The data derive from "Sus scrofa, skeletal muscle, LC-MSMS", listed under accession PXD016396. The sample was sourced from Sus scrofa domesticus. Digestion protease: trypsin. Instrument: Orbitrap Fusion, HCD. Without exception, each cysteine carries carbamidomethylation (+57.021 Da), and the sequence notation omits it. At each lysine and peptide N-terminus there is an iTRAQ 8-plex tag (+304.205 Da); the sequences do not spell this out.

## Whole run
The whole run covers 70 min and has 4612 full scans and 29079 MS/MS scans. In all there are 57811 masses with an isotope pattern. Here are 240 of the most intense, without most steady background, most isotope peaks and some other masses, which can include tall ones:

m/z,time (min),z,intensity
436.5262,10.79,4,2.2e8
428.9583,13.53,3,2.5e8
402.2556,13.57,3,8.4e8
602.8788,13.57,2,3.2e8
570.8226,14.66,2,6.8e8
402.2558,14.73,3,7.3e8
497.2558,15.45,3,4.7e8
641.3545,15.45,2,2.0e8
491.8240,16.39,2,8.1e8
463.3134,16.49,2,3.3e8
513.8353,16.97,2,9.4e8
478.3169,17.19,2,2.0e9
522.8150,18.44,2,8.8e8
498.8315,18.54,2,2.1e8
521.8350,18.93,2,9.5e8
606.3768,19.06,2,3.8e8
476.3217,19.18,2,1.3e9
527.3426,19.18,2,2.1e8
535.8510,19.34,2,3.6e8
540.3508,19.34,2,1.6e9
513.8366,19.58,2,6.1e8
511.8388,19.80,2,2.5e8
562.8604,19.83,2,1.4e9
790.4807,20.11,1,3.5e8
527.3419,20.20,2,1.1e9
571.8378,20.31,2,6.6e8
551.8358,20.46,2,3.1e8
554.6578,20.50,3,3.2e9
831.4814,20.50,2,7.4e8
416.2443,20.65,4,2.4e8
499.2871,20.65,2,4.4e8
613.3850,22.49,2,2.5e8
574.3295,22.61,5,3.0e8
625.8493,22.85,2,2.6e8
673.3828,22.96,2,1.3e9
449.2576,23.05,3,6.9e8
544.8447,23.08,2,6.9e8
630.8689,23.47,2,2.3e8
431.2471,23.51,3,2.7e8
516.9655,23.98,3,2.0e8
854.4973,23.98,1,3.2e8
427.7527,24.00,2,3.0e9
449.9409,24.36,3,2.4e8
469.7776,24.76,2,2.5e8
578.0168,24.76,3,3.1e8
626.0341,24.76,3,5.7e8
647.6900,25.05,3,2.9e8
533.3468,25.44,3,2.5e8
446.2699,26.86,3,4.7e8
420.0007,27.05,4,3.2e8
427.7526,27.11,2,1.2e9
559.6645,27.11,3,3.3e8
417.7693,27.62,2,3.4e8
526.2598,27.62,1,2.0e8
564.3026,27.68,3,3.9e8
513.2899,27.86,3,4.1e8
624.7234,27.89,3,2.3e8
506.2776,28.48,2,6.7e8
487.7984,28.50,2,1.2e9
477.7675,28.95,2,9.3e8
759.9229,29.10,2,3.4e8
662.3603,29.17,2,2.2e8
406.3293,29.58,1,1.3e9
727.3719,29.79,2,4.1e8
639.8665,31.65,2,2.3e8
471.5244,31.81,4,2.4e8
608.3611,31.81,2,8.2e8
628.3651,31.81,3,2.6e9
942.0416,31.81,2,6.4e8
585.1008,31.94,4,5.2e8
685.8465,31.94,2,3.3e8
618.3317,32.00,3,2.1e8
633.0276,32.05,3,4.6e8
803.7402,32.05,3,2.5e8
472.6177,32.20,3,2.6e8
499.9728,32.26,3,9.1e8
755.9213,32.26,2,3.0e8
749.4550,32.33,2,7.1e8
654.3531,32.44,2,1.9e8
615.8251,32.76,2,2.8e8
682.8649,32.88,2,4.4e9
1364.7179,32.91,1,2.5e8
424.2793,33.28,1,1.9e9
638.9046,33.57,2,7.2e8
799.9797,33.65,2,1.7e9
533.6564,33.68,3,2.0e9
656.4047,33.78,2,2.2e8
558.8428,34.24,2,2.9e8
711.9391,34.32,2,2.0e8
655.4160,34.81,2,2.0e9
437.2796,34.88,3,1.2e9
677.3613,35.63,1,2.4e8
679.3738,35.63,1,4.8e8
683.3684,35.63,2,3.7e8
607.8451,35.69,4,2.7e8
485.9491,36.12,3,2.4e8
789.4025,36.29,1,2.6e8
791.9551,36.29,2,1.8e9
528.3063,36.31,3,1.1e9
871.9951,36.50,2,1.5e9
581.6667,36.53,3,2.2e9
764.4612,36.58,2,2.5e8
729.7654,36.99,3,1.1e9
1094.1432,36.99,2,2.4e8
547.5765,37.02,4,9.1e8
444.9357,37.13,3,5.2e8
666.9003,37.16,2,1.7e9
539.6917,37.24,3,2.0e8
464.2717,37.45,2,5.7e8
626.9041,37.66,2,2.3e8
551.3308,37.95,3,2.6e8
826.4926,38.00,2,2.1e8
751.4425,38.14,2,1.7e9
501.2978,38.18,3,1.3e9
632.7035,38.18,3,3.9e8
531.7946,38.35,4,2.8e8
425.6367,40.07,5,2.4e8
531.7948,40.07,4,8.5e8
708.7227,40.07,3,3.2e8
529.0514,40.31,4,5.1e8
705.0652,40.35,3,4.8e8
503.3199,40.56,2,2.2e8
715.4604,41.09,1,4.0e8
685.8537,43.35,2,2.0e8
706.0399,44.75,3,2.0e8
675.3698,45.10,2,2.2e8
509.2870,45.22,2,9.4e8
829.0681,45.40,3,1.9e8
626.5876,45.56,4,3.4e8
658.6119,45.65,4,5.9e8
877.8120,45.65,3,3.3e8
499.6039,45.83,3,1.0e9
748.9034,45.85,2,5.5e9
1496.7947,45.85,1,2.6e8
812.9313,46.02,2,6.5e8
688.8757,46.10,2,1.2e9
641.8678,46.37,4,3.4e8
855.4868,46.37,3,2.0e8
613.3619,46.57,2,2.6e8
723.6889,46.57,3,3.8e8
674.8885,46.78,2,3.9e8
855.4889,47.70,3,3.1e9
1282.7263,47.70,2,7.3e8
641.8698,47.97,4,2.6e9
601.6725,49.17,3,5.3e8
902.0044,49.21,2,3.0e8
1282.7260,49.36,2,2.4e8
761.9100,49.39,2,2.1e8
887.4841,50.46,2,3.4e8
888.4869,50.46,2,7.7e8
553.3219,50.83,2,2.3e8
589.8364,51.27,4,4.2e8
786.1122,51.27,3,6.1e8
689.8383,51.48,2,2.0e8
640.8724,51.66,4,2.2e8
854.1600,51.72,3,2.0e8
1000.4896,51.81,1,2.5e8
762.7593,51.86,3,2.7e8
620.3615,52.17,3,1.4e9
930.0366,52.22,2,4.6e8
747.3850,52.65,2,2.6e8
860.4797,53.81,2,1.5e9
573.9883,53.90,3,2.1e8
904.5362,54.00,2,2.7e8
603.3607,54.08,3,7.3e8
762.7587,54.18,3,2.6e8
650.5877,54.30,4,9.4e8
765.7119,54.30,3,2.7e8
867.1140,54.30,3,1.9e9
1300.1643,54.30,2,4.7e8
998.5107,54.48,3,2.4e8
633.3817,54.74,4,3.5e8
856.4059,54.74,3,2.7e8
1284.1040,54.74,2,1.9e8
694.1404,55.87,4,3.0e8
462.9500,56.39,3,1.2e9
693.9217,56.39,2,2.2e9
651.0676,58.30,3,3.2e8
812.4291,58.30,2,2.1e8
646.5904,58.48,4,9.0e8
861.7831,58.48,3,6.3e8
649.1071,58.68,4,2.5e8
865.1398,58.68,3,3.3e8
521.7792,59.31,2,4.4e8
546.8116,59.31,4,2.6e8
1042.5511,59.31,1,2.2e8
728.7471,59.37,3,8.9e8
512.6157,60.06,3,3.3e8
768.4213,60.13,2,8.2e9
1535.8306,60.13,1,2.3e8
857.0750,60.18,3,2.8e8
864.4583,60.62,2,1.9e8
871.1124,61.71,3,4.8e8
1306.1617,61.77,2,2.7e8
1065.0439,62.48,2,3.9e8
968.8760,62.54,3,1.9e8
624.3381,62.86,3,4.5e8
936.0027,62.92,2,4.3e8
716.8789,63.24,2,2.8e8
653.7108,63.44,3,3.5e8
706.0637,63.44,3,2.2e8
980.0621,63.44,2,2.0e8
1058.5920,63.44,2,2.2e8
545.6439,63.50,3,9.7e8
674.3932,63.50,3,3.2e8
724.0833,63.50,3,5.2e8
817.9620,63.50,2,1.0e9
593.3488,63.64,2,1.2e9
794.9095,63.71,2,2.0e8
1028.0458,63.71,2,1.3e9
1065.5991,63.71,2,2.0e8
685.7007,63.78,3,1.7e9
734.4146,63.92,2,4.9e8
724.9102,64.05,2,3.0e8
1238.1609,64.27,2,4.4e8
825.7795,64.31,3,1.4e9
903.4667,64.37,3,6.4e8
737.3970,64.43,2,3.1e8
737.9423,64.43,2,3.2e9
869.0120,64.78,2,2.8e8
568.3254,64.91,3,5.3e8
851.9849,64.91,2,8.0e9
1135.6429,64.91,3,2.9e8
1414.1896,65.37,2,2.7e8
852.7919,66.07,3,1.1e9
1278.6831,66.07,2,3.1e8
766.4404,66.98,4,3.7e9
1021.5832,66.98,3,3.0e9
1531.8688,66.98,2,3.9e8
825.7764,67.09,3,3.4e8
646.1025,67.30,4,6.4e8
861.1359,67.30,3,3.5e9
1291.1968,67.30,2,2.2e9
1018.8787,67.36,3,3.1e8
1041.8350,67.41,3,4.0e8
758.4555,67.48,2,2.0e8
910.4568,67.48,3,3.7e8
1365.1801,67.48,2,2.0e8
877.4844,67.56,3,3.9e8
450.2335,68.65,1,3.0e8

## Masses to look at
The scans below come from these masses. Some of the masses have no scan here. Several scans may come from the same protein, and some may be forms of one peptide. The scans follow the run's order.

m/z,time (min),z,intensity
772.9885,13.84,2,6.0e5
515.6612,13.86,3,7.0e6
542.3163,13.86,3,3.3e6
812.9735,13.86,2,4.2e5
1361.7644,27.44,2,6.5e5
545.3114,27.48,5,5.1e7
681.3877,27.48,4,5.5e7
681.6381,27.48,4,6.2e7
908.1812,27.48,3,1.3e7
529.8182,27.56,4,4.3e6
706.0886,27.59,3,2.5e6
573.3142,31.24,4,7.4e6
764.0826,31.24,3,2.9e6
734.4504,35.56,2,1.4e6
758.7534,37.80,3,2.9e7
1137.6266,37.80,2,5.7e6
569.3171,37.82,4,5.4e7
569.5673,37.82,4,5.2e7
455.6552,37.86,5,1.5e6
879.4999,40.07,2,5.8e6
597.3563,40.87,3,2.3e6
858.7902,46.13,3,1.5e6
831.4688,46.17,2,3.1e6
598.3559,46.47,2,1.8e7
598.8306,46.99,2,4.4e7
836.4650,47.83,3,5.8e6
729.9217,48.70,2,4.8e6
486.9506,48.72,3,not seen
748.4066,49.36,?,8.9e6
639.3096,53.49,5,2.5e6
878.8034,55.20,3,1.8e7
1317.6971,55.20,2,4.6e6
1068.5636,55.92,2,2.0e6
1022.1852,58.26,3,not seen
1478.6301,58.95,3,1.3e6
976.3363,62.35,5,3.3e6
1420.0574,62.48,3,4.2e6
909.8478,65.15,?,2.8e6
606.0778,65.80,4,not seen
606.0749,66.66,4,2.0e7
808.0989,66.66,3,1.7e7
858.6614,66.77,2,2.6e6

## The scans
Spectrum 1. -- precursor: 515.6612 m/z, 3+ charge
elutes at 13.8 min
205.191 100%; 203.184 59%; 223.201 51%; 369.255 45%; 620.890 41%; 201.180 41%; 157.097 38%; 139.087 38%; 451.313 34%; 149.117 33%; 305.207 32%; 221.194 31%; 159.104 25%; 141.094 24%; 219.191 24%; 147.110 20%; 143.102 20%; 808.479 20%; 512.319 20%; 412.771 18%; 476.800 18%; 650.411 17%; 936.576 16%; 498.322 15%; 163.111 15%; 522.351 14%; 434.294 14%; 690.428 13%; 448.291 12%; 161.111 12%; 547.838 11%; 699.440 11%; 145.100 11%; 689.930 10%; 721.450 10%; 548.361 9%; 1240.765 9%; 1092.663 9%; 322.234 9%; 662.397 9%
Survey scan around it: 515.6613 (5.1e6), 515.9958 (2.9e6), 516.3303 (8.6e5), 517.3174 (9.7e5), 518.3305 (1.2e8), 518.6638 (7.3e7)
Fragment assignments:
b1++ 369.26
b2++ 412.77
y1-NH3 434.29
b3++ 448.29
y1 451.31
b4++ 476.80
b5++ 512.32
y2 522.35
b6++ 547.84
y4 650.41
y5 721.45
y6 808.48
Suggested sequence: KSAGAAK (prob. 0.90)

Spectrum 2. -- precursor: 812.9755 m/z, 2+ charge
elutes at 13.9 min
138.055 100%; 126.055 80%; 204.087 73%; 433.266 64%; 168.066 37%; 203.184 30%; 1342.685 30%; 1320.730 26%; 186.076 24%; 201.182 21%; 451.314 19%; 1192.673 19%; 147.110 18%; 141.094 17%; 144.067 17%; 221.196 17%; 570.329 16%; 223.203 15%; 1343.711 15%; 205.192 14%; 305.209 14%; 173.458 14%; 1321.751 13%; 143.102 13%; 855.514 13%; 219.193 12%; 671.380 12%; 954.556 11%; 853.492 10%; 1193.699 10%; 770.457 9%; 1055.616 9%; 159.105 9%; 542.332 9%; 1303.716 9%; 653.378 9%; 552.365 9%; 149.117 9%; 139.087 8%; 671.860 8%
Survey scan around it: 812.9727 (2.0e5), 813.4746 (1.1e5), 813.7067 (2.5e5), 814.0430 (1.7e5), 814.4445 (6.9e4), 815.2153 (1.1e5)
Fragment assignments:
b1 433.27
y1 451.31
a2 542.33
y2 552.37
b2 570.33
b3-H2O 653.38
b3 671.38
b4 770.46
b5-H2O 853.49
y5 855.51
y7 1055.62
y8 1192.67
Suggested sequence: QHTVTTTTK (prob. 0.99)

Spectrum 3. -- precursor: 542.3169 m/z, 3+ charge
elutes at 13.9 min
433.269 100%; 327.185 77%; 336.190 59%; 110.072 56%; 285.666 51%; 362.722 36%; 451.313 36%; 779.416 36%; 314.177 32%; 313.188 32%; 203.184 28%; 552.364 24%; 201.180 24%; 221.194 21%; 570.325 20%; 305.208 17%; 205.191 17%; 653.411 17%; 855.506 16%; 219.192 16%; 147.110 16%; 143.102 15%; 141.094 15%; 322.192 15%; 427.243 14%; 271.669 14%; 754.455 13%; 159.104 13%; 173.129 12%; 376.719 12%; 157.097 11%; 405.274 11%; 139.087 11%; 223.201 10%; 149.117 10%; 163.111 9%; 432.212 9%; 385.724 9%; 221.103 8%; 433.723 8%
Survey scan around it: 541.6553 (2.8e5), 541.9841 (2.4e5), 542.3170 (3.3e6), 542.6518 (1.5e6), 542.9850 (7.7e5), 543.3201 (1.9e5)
The same neutral mass as scan 2, at another charge and at about the same time. The peaks in common include that scan's b1, b2, y1, y2 and y5.
Fragment assignments:
immonium H 110.07
b2++ 285.67
b3-H2O++ 327.19
b3++ 336.19
b4-H2O++ 376.72
b4++ 385.72
a1 405.27
b5-H2O++ 427.24
b1 433.27
y1 451.31
y2 552.36
b2 570.33
y3 653.41
y4 754.46
y5 855.51
Suggested sequence: QHTVTTTTK (prob. 0.99)

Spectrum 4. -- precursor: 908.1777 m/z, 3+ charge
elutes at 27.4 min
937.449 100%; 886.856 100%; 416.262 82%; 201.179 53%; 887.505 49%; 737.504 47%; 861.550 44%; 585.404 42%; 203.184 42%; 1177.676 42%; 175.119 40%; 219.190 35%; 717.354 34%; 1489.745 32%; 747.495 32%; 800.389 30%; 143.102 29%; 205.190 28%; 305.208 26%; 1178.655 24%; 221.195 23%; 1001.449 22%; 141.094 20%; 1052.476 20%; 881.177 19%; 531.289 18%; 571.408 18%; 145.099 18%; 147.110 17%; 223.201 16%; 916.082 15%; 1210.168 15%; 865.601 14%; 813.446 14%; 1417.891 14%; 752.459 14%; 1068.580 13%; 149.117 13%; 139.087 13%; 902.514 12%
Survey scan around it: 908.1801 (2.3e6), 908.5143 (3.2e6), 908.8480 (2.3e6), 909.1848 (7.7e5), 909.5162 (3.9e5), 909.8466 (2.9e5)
Fragment assignments:
y1 175.12
y3 416.26
y4 531.29
b2++ 585.40
y6 717.35
b1 737.50
b5++ 747.50
y7-CH4SO 800.39
b7++ 861.55
prec-CH4SO+++ 886.86
prec-NH3+++ 902.51
y8-CH4SO 937.45
y8 1001.45
y9-CH4SO 1052.48
y13-CH4SO 1489.75
Suggested sequence: KKPLNIDHM[+15.9949]GEDQLR (prob. 0.99)

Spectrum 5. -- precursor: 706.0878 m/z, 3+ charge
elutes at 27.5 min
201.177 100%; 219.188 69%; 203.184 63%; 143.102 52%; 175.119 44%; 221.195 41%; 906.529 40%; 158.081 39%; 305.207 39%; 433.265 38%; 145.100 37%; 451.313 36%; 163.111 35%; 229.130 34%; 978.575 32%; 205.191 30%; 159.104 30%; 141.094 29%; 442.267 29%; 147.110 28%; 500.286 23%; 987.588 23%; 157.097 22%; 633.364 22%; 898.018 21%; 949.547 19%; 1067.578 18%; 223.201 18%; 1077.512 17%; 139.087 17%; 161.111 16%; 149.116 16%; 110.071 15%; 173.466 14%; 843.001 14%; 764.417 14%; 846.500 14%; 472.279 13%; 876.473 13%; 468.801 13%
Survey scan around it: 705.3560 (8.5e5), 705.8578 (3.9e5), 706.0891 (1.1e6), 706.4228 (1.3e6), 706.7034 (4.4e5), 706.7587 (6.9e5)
Fragment assignments:
y1 175.12
b1 433.27
b3++ 468.80
y6 1067.58
Suggested sequence: QAKLAEEKMR (prob. 0.90)

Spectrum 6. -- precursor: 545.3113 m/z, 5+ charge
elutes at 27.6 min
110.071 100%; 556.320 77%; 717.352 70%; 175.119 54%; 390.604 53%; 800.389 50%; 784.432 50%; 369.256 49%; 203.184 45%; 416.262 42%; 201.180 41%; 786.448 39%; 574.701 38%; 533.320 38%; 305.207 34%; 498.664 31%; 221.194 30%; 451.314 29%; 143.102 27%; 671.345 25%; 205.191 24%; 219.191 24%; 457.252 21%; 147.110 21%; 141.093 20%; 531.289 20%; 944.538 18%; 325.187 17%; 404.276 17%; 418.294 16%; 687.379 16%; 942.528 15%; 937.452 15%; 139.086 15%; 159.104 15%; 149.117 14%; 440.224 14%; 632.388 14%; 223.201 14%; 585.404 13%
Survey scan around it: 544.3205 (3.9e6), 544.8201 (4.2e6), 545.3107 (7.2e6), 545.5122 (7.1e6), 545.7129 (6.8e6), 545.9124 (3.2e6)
Same neutral mass as scan 4, in a different charge state and at about the same time. The peaks in common include that scan's b2++, y1, y3, y4 and y6.
Fragment assignments:
immonium H 110.07
y1 175.12
int. PLN 325.19
b1++ 369.26
b2+++ 390.60
y3 416.26
b5+++ 498.66
y4 531.29
b7+++ 574.70
b2++ 585.40
y6 717.35
Suggested sequence: KKPLNIDHM[+15.9949]GEDQLR (prob. 0.98)

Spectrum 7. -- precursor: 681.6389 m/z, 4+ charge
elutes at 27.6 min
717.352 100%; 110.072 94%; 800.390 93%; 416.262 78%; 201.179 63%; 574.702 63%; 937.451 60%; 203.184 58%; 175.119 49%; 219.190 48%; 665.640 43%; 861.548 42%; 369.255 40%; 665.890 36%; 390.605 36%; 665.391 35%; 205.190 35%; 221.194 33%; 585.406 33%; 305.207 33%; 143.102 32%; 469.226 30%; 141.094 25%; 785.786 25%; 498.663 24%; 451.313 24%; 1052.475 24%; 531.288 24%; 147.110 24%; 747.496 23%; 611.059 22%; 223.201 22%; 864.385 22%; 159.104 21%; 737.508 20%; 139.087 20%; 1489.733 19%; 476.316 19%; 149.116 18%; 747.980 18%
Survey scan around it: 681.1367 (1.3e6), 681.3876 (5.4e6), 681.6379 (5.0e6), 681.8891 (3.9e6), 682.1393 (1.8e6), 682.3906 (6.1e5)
Fragment assignments:
immonium H 110.07
y1 175.12
b1++ 369.26
b2+++ 390.61
y3 416.26
b5+++ 498.66
y4 531.29
b7+++ 574.70
b2++ 585.41
prec-CH4SO++++ 665.39
prec-CH4SO++++ isotope 665.64
prec-CH4SO++++ 2nd isotope 665.89
y6 717.35
b1 737.51
b5++ 747.50
y7-CH4SO 800.39
b7++ 861.55
y7 864.39
y9-CH4SO 1052.48
y13-CH4SO 1489.73
Suggested sequence: KKPLNIDHM[+15.9949]GEDQLR picked at isotope +1 (prob. 0.99)

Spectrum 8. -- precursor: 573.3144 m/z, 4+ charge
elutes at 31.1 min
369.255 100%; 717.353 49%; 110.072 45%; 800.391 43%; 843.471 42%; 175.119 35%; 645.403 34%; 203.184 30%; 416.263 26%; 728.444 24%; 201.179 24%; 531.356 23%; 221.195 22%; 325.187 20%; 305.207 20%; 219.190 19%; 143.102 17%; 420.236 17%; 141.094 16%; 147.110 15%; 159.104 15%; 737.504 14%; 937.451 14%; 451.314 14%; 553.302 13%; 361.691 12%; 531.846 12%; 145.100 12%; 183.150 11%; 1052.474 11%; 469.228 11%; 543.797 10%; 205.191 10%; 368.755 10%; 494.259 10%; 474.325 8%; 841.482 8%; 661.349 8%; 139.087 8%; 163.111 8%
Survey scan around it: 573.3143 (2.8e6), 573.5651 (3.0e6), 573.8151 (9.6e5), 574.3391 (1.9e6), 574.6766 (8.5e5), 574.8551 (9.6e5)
Compared with scan 4, this peptide measures about 432.28 Da lighter. The peaks in common include that scan's b1, y1, y3 and y6. Moved by the same mass, divided by the ion's charge: that scan's b2++ to 369.26 (b1++ here), b5++ to 531.36 (b4++ here), b7++ to 645.40 (b6++ here).
Fragment assignments:
immonium H 110.07
y1 175.12
int. PLN 325.19
b1++ 369.26
y3 416.26
b3++ 474.33
b4++ 531.36
b6++ 645.40
y6 717.35
b1 737.50
y7-CH4SO 800.39
y8-CH4SO 937.45
y9-CH4SO 1052.47
Suggested sequence: KPLNIDHM[+15.9949]GEDQLR (prob. 0.99)

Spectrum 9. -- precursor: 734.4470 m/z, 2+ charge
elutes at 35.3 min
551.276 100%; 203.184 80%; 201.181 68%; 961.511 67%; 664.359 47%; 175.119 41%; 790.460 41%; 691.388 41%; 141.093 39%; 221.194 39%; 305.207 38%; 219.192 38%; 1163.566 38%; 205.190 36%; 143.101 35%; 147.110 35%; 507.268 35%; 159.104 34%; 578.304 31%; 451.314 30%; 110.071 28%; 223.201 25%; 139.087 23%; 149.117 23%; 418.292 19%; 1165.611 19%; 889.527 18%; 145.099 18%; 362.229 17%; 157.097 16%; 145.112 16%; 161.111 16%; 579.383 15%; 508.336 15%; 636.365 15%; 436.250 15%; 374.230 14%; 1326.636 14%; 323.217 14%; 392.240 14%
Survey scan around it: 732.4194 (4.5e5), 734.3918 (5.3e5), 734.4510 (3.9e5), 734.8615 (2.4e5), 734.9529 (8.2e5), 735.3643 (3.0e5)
Fragment assignments:
b1 362.23
y1 451.31
y2 508.34
b3 578.30
y3 579.38
b4 691.39
b5 790.46
b6 889.53
Suggested sequence: GSELVVAGK (prob. 0.50); else GSEIVVAGK (prob. 0.50)

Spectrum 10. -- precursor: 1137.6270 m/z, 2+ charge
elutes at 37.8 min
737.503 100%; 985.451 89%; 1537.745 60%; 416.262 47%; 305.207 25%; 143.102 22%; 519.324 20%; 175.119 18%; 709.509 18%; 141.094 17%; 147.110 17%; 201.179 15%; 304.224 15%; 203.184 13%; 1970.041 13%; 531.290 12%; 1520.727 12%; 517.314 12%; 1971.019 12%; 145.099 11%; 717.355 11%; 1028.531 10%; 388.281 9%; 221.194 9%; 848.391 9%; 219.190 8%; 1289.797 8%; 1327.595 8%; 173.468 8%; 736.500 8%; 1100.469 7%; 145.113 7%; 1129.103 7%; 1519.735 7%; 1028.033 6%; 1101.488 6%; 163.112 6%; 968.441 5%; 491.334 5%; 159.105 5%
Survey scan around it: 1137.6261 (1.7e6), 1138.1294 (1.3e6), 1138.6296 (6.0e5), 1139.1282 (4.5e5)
Relative to scan 8, this peptide measures about 15.99 Da lighter. Recurring here: that scan's b1, y1, y3 and y6.
Fragment assignments:
y1 175.12
y3 416.26
y4 531.29
a1 709.51
y6 717.36
b1 737.50
y7 848.39
y8-NH3 968.44
y8 985.45
y9 1100.47
prec-NH3++ 1129.10
b6 1289.80
y11 1327.60
y13-H2O 1519.74
y13-NH3 1520.73
y13 1537.75
b12-NH3 1970.04
Suggested sequence: KPLNIDHMGEDQLR (prob. 0.99)

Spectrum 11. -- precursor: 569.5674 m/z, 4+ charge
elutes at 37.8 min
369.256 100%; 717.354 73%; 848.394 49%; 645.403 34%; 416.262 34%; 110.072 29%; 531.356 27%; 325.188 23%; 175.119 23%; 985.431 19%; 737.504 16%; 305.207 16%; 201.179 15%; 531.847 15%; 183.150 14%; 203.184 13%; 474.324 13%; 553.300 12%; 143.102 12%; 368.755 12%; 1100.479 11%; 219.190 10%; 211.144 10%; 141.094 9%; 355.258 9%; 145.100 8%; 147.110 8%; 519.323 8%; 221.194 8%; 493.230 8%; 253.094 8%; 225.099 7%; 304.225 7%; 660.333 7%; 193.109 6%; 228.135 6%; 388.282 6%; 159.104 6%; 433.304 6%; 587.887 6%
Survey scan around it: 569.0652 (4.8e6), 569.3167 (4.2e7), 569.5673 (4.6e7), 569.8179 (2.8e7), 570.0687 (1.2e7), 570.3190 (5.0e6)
Fragment assignments:
immonium H 110.07
y1 175.12
int. PL-CO 183.15
int. PL 211.14
int. DH-CO 225.10
int. LN 228.14
int. DH 253.09
int. PLN 325.19
b1++ 369.26
y3 416.26
b3++ 474.32
y8++ 493.23
b4++ 531.36
int. PLNID 553.30
b5++ 587.89
b6++ 645.40
y5 660.33
y6 717.35
b1 737.50
y7 848.39
y9 1100.48
Suggested sequence: KPLNIDHMGEDQLR picked at isotope +1 (prob. 0.99)

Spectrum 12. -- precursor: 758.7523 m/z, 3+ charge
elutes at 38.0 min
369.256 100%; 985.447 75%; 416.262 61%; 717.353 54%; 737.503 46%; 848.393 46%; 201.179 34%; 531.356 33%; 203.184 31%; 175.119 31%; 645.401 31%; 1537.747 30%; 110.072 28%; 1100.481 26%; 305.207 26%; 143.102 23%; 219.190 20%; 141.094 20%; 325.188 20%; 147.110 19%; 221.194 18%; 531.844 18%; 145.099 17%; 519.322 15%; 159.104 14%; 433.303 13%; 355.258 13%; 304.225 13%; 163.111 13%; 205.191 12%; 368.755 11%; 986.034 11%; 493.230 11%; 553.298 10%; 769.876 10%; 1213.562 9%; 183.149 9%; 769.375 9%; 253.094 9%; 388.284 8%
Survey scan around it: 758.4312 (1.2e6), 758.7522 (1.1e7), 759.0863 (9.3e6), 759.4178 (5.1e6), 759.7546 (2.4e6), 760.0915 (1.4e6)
The same neutral mass as scan 10, in a different charge state and at about the same time. Shared peaks include scan 10's y1, y3, y6, y7, y8, y9 and y13.
Fragment assignments:
immonium H 110.07
y1 175.12
int. DH 253.09
int. PLN 325.19
y3 416.26
y8++ 493.23
b4++ 531.36
int. PLNID 553.30
b6++ 645.40
y6 717.35
y13++ 769.38
y13++ isotope 769.88
y7 848.39
y8 985.45
y9 1100.48
y10 1213.56
y13 1537.75
Suggested sequence: KPLNIDHMGEDQLR (prob. 0.99)

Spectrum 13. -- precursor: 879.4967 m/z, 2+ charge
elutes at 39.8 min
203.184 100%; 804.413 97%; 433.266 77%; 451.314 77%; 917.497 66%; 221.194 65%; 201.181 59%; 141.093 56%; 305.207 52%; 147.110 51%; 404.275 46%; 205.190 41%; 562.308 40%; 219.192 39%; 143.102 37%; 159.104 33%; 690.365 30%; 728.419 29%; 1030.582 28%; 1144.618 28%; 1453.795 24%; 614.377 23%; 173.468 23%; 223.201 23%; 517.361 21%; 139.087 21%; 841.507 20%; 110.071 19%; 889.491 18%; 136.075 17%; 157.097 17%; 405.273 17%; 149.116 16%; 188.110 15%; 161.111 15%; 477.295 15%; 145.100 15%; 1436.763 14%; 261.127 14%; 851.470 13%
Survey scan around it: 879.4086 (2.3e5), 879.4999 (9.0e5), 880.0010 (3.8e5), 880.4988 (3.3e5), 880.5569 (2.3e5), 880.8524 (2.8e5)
Fragment assignments: no assignments
Suggested sequence: not identified

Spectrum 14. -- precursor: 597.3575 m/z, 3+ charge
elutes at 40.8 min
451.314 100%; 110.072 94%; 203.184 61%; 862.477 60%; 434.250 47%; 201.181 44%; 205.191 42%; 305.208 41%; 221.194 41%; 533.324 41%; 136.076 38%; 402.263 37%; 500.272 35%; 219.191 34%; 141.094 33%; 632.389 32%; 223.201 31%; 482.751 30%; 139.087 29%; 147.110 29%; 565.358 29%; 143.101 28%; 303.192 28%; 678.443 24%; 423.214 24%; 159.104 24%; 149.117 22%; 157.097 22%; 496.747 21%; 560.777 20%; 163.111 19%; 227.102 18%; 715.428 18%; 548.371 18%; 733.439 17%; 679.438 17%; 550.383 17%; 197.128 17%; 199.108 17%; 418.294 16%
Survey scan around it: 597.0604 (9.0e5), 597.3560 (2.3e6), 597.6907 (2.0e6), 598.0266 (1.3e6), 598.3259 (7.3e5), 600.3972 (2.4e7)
Fragment assignments:
immonium H 110.07
b1 434.25
y1 451.31
b6++ 500.27
b2 533.32
y2 565.36
b3 632.39
y3 678.44
b4-H2O 715.43
b4 733.44
b5 862.48
Suggested sequence: EVVTEHLINK (prob. 0.99)

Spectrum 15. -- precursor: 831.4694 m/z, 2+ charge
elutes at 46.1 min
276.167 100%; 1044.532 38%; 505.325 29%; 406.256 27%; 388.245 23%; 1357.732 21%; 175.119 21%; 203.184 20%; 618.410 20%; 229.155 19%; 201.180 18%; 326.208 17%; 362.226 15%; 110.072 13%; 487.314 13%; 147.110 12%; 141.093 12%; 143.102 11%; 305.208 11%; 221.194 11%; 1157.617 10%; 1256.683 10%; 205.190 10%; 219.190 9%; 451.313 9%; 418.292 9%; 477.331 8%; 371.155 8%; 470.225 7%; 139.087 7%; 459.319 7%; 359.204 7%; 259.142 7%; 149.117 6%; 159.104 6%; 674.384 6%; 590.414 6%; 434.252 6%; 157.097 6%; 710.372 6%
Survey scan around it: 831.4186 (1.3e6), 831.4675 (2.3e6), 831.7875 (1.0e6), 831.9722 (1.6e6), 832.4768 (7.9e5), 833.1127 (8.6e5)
Fragment assignments:
y1 175.12
y2-NH3 259.14
y2 276.17
int. PSGE 371.16
b1 406.26
int. PSGEV 470.23
a2 477.33
b2-H2O 487.31
b2 505.33
a3 590.41
b3 618.41
y6 674.38
y10 1044.53
y11 1157.62
y12 1256.68
Suggested sequence: TVLPSGEVIADTR (prob. 0.99)

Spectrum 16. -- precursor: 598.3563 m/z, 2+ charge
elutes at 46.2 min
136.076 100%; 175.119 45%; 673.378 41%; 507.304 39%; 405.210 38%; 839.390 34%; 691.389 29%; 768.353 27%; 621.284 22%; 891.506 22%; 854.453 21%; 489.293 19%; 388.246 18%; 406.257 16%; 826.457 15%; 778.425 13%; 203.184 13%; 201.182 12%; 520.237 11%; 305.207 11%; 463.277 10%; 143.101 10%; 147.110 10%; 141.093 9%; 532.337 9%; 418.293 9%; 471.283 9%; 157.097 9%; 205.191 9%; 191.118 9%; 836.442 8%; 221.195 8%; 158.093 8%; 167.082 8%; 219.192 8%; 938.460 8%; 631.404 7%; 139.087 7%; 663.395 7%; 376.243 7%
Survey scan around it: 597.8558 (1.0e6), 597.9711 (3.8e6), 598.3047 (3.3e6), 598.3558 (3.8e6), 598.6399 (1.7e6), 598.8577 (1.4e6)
Fragment assignments:
immonium Y 136.08
y1-NH3 158.09
y1 175.12
b1 418.29
b2 532.34
b3 631.40
y6 778.43
Suggested sequence: INVLYNR (prob. 0.85); else another sequence or form (prob. 0.15)

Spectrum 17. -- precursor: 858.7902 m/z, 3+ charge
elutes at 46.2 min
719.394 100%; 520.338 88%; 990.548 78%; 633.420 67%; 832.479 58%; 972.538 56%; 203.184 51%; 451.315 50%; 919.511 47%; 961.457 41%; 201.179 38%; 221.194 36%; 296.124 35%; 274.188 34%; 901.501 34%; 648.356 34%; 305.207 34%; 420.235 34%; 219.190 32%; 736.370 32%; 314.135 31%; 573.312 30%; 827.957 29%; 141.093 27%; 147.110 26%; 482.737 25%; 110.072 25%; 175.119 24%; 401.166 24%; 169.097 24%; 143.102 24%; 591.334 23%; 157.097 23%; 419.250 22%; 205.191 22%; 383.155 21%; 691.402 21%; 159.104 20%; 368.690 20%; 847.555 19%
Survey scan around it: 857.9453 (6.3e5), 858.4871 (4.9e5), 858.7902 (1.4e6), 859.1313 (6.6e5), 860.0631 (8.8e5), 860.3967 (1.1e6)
Fragment assignments: no assignments
Suggested sequence: none found

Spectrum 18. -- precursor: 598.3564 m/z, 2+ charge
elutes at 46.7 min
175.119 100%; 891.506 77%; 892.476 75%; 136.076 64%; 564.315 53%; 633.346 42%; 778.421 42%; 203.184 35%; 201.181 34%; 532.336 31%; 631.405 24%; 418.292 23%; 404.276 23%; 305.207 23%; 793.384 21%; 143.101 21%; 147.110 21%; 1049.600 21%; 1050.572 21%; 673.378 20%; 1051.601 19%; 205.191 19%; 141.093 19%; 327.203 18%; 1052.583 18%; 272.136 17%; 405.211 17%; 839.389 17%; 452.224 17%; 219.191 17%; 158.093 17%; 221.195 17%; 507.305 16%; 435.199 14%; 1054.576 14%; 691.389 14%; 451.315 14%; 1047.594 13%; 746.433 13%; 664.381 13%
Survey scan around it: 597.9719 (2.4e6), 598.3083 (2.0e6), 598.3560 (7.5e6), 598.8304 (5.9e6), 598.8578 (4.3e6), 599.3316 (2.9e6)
Same precursor as scan 16. Recurring here: that scan's b1, b2, b3, y1 and y6.
Fragment assignments:
immonium Y 136.08
y1-NH3 158.09
y1 175.12
y2-NH3 272.14
int. NVL 327.20
b1 418.29
y3-NH3 435.20
y3 452.22
b2 532.34
b3 631.41
y5 664.38
y6 778.42
Suggested sequence: INVLYNR (prob. 0.95)

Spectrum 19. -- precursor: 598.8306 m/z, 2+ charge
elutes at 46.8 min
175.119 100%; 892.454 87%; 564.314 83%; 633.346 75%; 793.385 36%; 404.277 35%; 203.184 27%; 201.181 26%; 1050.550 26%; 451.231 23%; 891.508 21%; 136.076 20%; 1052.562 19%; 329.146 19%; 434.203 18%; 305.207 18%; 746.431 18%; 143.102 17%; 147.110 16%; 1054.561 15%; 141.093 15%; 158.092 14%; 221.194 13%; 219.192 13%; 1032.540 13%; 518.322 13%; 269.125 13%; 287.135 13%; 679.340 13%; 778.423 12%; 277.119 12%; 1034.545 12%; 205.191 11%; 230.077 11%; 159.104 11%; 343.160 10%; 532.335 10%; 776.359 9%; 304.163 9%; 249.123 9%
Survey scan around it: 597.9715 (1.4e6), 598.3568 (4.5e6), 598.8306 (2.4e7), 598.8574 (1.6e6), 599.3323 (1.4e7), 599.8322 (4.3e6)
Fragment assignments:
y1-NH3 158.09
y1 175.12
int. ND 230.08
int. FE-CO 249.12
int. FE 277.12
y2-NH3 287.14
y2 304.16
int. NDI 343.16
b1 404.28
y3-NH3 434.20
y3 451.23
b2 518.32
y4 564.31
b3 633.35
y5 679.34
b4 746.43
y6-NH3 776.36
y6 793.39
Suggested sequence: VNDIFER (prob. 0.99)

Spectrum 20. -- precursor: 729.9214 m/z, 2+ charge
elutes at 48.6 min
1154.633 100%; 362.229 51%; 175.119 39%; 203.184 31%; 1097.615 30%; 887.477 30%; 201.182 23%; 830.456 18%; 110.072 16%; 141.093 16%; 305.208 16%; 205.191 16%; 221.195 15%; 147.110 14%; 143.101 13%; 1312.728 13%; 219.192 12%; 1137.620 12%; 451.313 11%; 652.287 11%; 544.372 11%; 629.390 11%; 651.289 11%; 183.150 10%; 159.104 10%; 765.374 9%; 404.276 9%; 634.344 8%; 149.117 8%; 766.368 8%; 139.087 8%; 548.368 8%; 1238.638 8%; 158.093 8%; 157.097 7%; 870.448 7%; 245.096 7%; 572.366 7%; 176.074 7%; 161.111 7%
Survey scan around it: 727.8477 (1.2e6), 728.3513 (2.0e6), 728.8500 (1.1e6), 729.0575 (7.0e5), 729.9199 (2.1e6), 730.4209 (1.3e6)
Fragment assignments:
y1-NH3 158.09
y1 175.12
b1 362.23
a3 544.37
b3 572.37
b4 629.39
y6 634.34
y8 830.46
y9-NH3 870.45
y9 887.48
y11 1097.62
Suggested sequence: GPIGPVGSAMLR (prob. 0.90)

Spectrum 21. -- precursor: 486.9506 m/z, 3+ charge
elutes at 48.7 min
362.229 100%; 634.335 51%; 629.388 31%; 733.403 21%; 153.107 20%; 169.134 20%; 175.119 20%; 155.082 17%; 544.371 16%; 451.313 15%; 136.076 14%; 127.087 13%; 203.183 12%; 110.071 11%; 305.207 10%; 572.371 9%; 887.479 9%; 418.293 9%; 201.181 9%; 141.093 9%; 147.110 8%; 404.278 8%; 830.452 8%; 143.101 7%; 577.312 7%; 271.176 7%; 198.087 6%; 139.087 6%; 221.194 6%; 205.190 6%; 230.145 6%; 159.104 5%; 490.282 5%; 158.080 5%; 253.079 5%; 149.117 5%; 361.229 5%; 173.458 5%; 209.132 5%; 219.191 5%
The same neutral mass as scan 20, at another charge and at about the same time. Recurring here: scan 20's b1, b3, b4, y1, y6, y8 and y9.
Fragment assignments:
int. GP-CO 127.09
int. GP 155.08
y1 175.12
y2-NH3 271.18
b1 362.23
y4 490.28
a3 544.37
b3 572.37
y5 577.31
b4 629.39
y6 634.34
y7 733.40
y8 830.45
y9 887.48
Suggested sequence: GPIGPVGSAMLR (prob. 0.99)

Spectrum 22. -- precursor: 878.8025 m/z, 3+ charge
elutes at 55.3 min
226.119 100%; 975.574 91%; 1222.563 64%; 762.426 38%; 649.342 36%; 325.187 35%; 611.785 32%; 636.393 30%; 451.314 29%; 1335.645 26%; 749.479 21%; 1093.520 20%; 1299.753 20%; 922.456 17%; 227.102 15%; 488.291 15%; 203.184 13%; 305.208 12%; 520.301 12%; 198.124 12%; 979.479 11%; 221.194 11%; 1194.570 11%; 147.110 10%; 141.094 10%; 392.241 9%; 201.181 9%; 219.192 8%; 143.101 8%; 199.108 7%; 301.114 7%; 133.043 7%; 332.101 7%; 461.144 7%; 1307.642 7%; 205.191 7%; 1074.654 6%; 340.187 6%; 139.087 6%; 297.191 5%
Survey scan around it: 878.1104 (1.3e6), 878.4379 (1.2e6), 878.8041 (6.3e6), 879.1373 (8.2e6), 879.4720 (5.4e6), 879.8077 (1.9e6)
Fragment assignments:
immonium C(cam) 133.04
int. PQ-CO 198.12
int. PE-CO 199.11
int. PQ 226.12
int. PE 227.10
int. GNE 301.11
int. PQV 325.19
int. CGN 332.10
int. EIP 340.19
b1 392.24
y1 451.31
int. CGNE 461.14
y6++ 488.29
b2 520.30
y3 636.39
b3 649.34
y4 749.48
b4 762.43
b5 922.46
y6 975.57
b6 979.48
b7 1093.52
a8 1194.57
b8 1222.56
y9 1299.75
a9 1307.64
b9 1335.65
Suggested sequence: SQELCGNEIPQVPELGQK (prob. 0.99)

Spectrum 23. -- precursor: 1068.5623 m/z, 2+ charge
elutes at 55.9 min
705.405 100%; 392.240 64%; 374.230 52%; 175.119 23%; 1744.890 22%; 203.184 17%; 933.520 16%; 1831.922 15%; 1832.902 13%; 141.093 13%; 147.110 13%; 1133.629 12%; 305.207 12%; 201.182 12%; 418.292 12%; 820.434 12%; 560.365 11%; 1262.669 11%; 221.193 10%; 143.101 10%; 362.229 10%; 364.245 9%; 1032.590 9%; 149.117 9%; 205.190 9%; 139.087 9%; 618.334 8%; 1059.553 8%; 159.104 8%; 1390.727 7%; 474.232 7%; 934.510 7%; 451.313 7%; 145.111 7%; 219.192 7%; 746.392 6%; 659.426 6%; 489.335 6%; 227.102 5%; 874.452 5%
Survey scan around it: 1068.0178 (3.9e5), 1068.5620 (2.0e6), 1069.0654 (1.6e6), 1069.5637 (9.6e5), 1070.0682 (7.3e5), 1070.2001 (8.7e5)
Fragment assignments:
y1 175.12
int. PE 227.10
a1 364.25
b1 392.24
b3 618.33
y6 705.41
b4 746.39
y7 820.43
b5 874.45
y8 933.52
y9 1032.59
prec-H2O++ 1059.55
y10 1133.63
y11 1262.67
y12 1390.73
y15 1744.89
Suggested sequence: SPEQQETVLDGNFIVR (prob. 0.99)

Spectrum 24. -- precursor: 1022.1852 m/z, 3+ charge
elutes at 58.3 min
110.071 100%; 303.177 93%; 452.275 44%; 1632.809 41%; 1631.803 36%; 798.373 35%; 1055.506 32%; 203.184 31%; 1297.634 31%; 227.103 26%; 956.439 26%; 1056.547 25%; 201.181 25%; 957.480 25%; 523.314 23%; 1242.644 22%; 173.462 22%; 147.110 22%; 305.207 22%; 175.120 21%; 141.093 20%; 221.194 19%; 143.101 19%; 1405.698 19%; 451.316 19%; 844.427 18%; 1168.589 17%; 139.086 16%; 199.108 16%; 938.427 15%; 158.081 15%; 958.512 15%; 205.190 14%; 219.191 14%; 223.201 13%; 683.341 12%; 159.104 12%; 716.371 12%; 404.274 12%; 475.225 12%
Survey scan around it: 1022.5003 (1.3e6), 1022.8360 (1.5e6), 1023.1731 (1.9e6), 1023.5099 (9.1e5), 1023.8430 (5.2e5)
Fragment assignments:
immonium H 110.07
y1 175.12
int. PE-CO 199.11
int. PE 227.10
y2 303.18
b1 452.28
y4 475.23
b2 523.31
b3 683.34
y6 716.37
y7 844.43
b6-NH3 938.43
y10-NH3 1168.59
y11 1242.64
y12 1405.70
y14 1631.80
y14 isotope 1632.81
Suggested sequence: FACNGTVIEHPEYGEVIQLQGDQR (prob. 0.90)

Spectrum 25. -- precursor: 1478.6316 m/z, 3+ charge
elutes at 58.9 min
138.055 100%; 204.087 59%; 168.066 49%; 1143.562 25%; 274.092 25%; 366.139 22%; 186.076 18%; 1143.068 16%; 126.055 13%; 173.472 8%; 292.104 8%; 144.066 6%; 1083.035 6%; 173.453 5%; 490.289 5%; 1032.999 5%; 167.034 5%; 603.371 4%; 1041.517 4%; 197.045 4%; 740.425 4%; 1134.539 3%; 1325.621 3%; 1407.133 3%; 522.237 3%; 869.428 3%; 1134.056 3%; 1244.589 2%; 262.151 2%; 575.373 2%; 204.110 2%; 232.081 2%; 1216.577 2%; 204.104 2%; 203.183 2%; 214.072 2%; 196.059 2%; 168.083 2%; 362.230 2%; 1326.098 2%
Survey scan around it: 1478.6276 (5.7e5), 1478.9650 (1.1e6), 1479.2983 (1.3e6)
Fragment assignments:
ox HexNAc fragment 138.06
ox HexNAc fragment 144.07
ox HexNAc-2H2O 168.07
ox HexNAc-H2O 186.08
ox HexNAc 204.09
y2 262.15
ox NeuAc-H2O 274.09
ox NeuAc 292.10
b1 362.23
ox HexHexNAc 366.14
b2 490.29
y4 522.24
a3 575.37
b3 603.37
b4 740.43
y7 869.43
Y0++ 1041.52
Y1++ 1143.07
Y1++ isotope 1143.56
Y2++ 1244.59
Y3++ 1325.62
Suggested sequence: GQLHMENVTFVMESR with an N-glycan of about 2352 Da, composition not settled (prob. 0.90)

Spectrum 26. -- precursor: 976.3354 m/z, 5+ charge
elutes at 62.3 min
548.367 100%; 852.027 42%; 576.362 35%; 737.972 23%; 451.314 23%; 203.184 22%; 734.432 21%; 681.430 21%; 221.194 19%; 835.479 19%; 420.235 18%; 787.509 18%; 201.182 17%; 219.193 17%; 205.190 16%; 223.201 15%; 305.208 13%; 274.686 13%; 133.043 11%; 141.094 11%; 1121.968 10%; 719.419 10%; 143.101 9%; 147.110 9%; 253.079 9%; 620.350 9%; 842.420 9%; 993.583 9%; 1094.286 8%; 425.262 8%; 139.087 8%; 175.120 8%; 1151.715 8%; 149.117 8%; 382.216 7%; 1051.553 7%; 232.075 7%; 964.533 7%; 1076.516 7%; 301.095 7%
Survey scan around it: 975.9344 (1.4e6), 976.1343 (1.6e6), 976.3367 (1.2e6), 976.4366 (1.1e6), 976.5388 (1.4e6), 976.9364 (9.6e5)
Fragment assignments:
immonium C(cam) 133.04
int. CA 232.08
y2++ 274.69
intact tag 305.21
b1 420.24
y1 451.31
y2 548.37
b5++ 576.36
b3 620.35
b7++ 681.43
b4 719.42
y4 734.43
b8++ 737.97
b9++ 787.51
y5 835.48
b10++ 852.03
y6 964.53
b13++ 993.58
y7 1051.55
b21+++ 1094.29
b5 1151.72
Suggested sequence: DTVVKPLIVEPEGIEKEETFNTLVCASETGEPK picked at isotope +2 (prob. 0.85); else DTVVKPLIVEPEGIEKEETFN[+0.9840]TLVCASETGEPK picked at isotope +1 (prob. 0.15)

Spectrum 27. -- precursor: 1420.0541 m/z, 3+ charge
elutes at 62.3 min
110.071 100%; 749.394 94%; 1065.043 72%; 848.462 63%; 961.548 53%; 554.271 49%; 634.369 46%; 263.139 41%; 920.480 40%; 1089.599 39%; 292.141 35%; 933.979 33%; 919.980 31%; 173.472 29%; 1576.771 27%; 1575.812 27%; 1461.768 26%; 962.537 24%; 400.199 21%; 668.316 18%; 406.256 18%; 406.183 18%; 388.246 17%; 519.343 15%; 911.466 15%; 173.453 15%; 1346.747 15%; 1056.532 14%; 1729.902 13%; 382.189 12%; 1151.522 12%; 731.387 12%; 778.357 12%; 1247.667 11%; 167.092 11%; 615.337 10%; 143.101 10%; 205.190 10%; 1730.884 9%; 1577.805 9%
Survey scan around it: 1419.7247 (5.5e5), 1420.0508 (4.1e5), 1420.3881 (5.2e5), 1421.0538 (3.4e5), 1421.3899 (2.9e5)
Fragment assignments:
immonium H 110.07
y6-NH3++ 400.20
y13++ 749.39
b5 848.46
b6 961.55
b7 1089.60
b24++ 1577.81
Suggested sequence: STIQNLQSFDPFADATKGDDLLPAGTEDYIHIR picked at isotope +1 (prob. 0.60); else another sequence or form (prob. 0.40)

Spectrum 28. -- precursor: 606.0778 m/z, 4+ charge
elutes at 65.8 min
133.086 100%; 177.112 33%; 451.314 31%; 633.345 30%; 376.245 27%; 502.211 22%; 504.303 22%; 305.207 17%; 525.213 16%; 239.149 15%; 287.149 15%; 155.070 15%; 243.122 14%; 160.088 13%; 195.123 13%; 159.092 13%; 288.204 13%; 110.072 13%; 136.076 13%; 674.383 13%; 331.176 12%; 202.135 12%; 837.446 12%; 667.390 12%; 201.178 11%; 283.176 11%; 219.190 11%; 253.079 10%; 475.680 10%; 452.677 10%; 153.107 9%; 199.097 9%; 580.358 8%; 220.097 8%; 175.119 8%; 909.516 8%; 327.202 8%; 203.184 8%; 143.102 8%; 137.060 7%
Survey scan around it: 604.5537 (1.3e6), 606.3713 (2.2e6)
Fragment assignments:
immonium H 110.07
immonium W 159.09
intact tag 305.21
b1 376.25
y1 451.31
b2 504.30
y2 580.36
b3 633.35
y3 667.39
y5 909.52
Suggested sequence: AQELSDWIHQLESEK (prob. 0.99)

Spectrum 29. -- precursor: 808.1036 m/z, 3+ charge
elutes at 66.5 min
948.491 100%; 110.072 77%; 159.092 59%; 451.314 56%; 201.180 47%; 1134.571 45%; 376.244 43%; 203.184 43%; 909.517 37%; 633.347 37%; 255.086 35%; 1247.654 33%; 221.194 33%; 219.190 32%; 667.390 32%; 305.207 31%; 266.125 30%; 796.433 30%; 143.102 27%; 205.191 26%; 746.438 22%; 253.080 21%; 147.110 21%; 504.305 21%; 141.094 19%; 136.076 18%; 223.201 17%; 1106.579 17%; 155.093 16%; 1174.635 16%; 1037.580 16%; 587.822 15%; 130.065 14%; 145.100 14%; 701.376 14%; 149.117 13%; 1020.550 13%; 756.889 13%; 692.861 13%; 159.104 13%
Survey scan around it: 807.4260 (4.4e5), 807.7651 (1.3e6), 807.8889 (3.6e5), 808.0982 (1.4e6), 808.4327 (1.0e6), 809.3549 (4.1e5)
Fragment assignments:
immonium H 110.07
immonium W 159.09
int. HQ 266.13
b1 376.24
y1 451.31
b2 504.31
y7++ 587.82
b3 633.35
y3 667.39
b9++ 692.86
b4 746.44
b10++ 756.89
y4 796.43
y5 909.52
b6 948.49
y6-NH3 1020.55
y6 1037.58
a7 1106.58
b7 1134.57
y7 1174.64
b8 1247.65
Suggested sequence: AQELSDWIHQLESEK picked at isotope +1 (prob. 0.99)

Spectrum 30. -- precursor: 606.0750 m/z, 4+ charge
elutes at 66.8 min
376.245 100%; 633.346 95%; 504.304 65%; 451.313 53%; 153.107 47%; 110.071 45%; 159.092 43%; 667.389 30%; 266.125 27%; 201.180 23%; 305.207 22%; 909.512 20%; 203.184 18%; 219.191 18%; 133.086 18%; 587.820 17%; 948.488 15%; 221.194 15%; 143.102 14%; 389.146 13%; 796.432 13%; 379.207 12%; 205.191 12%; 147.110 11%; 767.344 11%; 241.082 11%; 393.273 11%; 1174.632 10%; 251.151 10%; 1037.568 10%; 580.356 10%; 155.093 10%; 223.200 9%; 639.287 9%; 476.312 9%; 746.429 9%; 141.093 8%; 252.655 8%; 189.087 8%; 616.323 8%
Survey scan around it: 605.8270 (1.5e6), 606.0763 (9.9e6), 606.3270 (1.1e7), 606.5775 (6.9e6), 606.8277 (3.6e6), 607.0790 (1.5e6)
The same precursor as scan 28. The peaks in common include scan 28's b1, b2, b3, y1, y2, y3 and y5.
Fragment assignments:
immonium H 110.07
immonium W 159.09
int. IH 251.15
int. HQ 266.13
b1 376.25
int. IHQ 379.21
y1 451.31
a2 476.31
b2 504.30
y2 580.36
y7++ 587.82
b3-NH3 616.32
b3 633.35
y3 667.39
b4 746.43
y4 796.43
y5 909.51
b6 948.49
y6 1037.57
y7 1174.63
Suggested sequence: AQELSDWIHQLESEK (prob. 0.99)

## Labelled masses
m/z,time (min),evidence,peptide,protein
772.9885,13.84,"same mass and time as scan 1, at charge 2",KSAGAAK,H2BC9
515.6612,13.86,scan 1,KSAGAAK,H2BC9
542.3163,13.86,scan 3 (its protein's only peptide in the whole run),QHTVTTTTK,PRNP (rests on one peptide)
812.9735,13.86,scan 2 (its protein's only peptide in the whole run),QHTVTTTTK,PRNP (rests on one peptide)
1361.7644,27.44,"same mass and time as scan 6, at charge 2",KKPLNIDHM[+15.9949]GEDQLR,TNNT1
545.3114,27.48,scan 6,KKPLNIDHM[+15.9949]GEDQLR,TNNT1
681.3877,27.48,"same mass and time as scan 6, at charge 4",KKPLNIDHM[+15.9949]GEDQLR,TNNT1
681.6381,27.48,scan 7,KKPLNIDHM[+15.9949]GEDQLR picked at isotope +1,TNNT1
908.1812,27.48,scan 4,KKPLNIDHM[+15.9949]GEDQLR,TNNT1
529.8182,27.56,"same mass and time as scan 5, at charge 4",QAKLAEEKMR,TNNT1
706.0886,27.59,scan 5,QAKLAEEKMR,TNNT1
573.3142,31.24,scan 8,KPLNIDHM[+15.9949]GEDQLR,TNNT1
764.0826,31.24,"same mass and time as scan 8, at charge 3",KPLNIDHM[+15.9949]GEDQLR,TNNT1
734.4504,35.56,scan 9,GSELVVAGK (I or L uncertain),ITIH4 (or a close relative)
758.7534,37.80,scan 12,KPLNIDHMGEDQLR,TNNT1
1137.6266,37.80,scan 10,KPLNIDHMGEDQLR,TNNT1
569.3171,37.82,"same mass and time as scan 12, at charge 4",KPLNIDHMGEDQLR,TNNT1
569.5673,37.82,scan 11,KPLNIDHMGEDQLR picked at isotope +1,TNNT1
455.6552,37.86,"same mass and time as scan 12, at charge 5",KPLNIDHMGEDQLR,TNNT1
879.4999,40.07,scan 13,unassigned,-
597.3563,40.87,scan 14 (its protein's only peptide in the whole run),EVVTEHLINK,CUL3 (rests on one peptide)
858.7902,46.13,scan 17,unassigned,-
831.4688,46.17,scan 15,TVLPSGEVIADTR,PZP
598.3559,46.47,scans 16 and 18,INVLYNR,TNNT1
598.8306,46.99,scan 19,VNDIFER,H2BC9
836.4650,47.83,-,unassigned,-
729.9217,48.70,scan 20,GPIGPVGSAMLR,PZP
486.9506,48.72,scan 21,GPIGPVGSAMLR,PZP
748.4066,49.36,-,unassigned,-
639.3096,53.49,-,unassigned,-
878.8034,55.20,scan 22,SQELCGNEIPQVPELGQK,PZP
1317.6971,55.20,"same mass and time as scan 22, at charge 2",SQELCGNEIPQVPELGQK,PZP
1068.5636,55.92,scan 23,SPEQQETVLDGNFIVR,ITIH4
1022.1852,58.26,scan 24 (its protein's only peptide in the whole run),FACNGTVIEHPEYGEVIQLQGDQR,EIF1B (rests on one peptide)
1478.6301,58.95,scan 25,"GQLHMENVTFVMESR with an N-glycan of about 2352 Da, composition not settled",ITIH4
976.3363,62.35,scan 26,DTVVKPLIVEPEGIEKEETFNTLVCASETGEPK picked at isotope +2,PZP
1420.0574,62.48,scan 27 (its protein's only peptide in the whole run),STIQNLQSFDPFADATKGDDLLPAGTEDYIHIR picked at isotope +1 (uncertain),"EIF1B, if the peptide is right (rests on one peptide)"
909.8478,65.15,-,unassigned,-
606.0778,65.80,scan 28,AQELSDWIHQLESEK,TNNT1
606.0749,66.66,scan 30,AQELSDWIHQLESEK,TNNT1
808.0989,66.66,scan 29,AQELSDWIHQLESEK picked at isotope +1,TNNT1
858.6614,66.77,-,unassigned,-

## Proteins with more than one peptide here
- Scans 1 and 19: 2 peptides of Histone H2B (H2BC9, A0A8D0R4J0). These scans cover residues 131-137 and 263-269 of its 322 residues.
- Scans 4, 5, 6, 7, 8, 10, 11, 12, 16, 18, 28, 29 and 30: 5 peptides of Troponin T, slow skeletal muscle (TNNT1, Q75ZZ6). These scans cover residues 125-134, 190-204, 207-221 and 235-241 of its 262 residues.
- Scans 9, 23 and 25: 3 peptides of Inter-alpha-trypsin inhibitor heavy chain H4 (ITIH4, P79263). These scans cover residues 223-238, 484-492 and 507-521 of its 921 residues. 1 of the peptides could also come from a close relative.
- Scans 15, 20, 21, 22 and 26: 4 peptides of PZP alpha-2-macroglobulin like (PZP, A0A8D0PV72). These scans cover residues 577-589, 747-758 and 930-980 of its 1526 residues.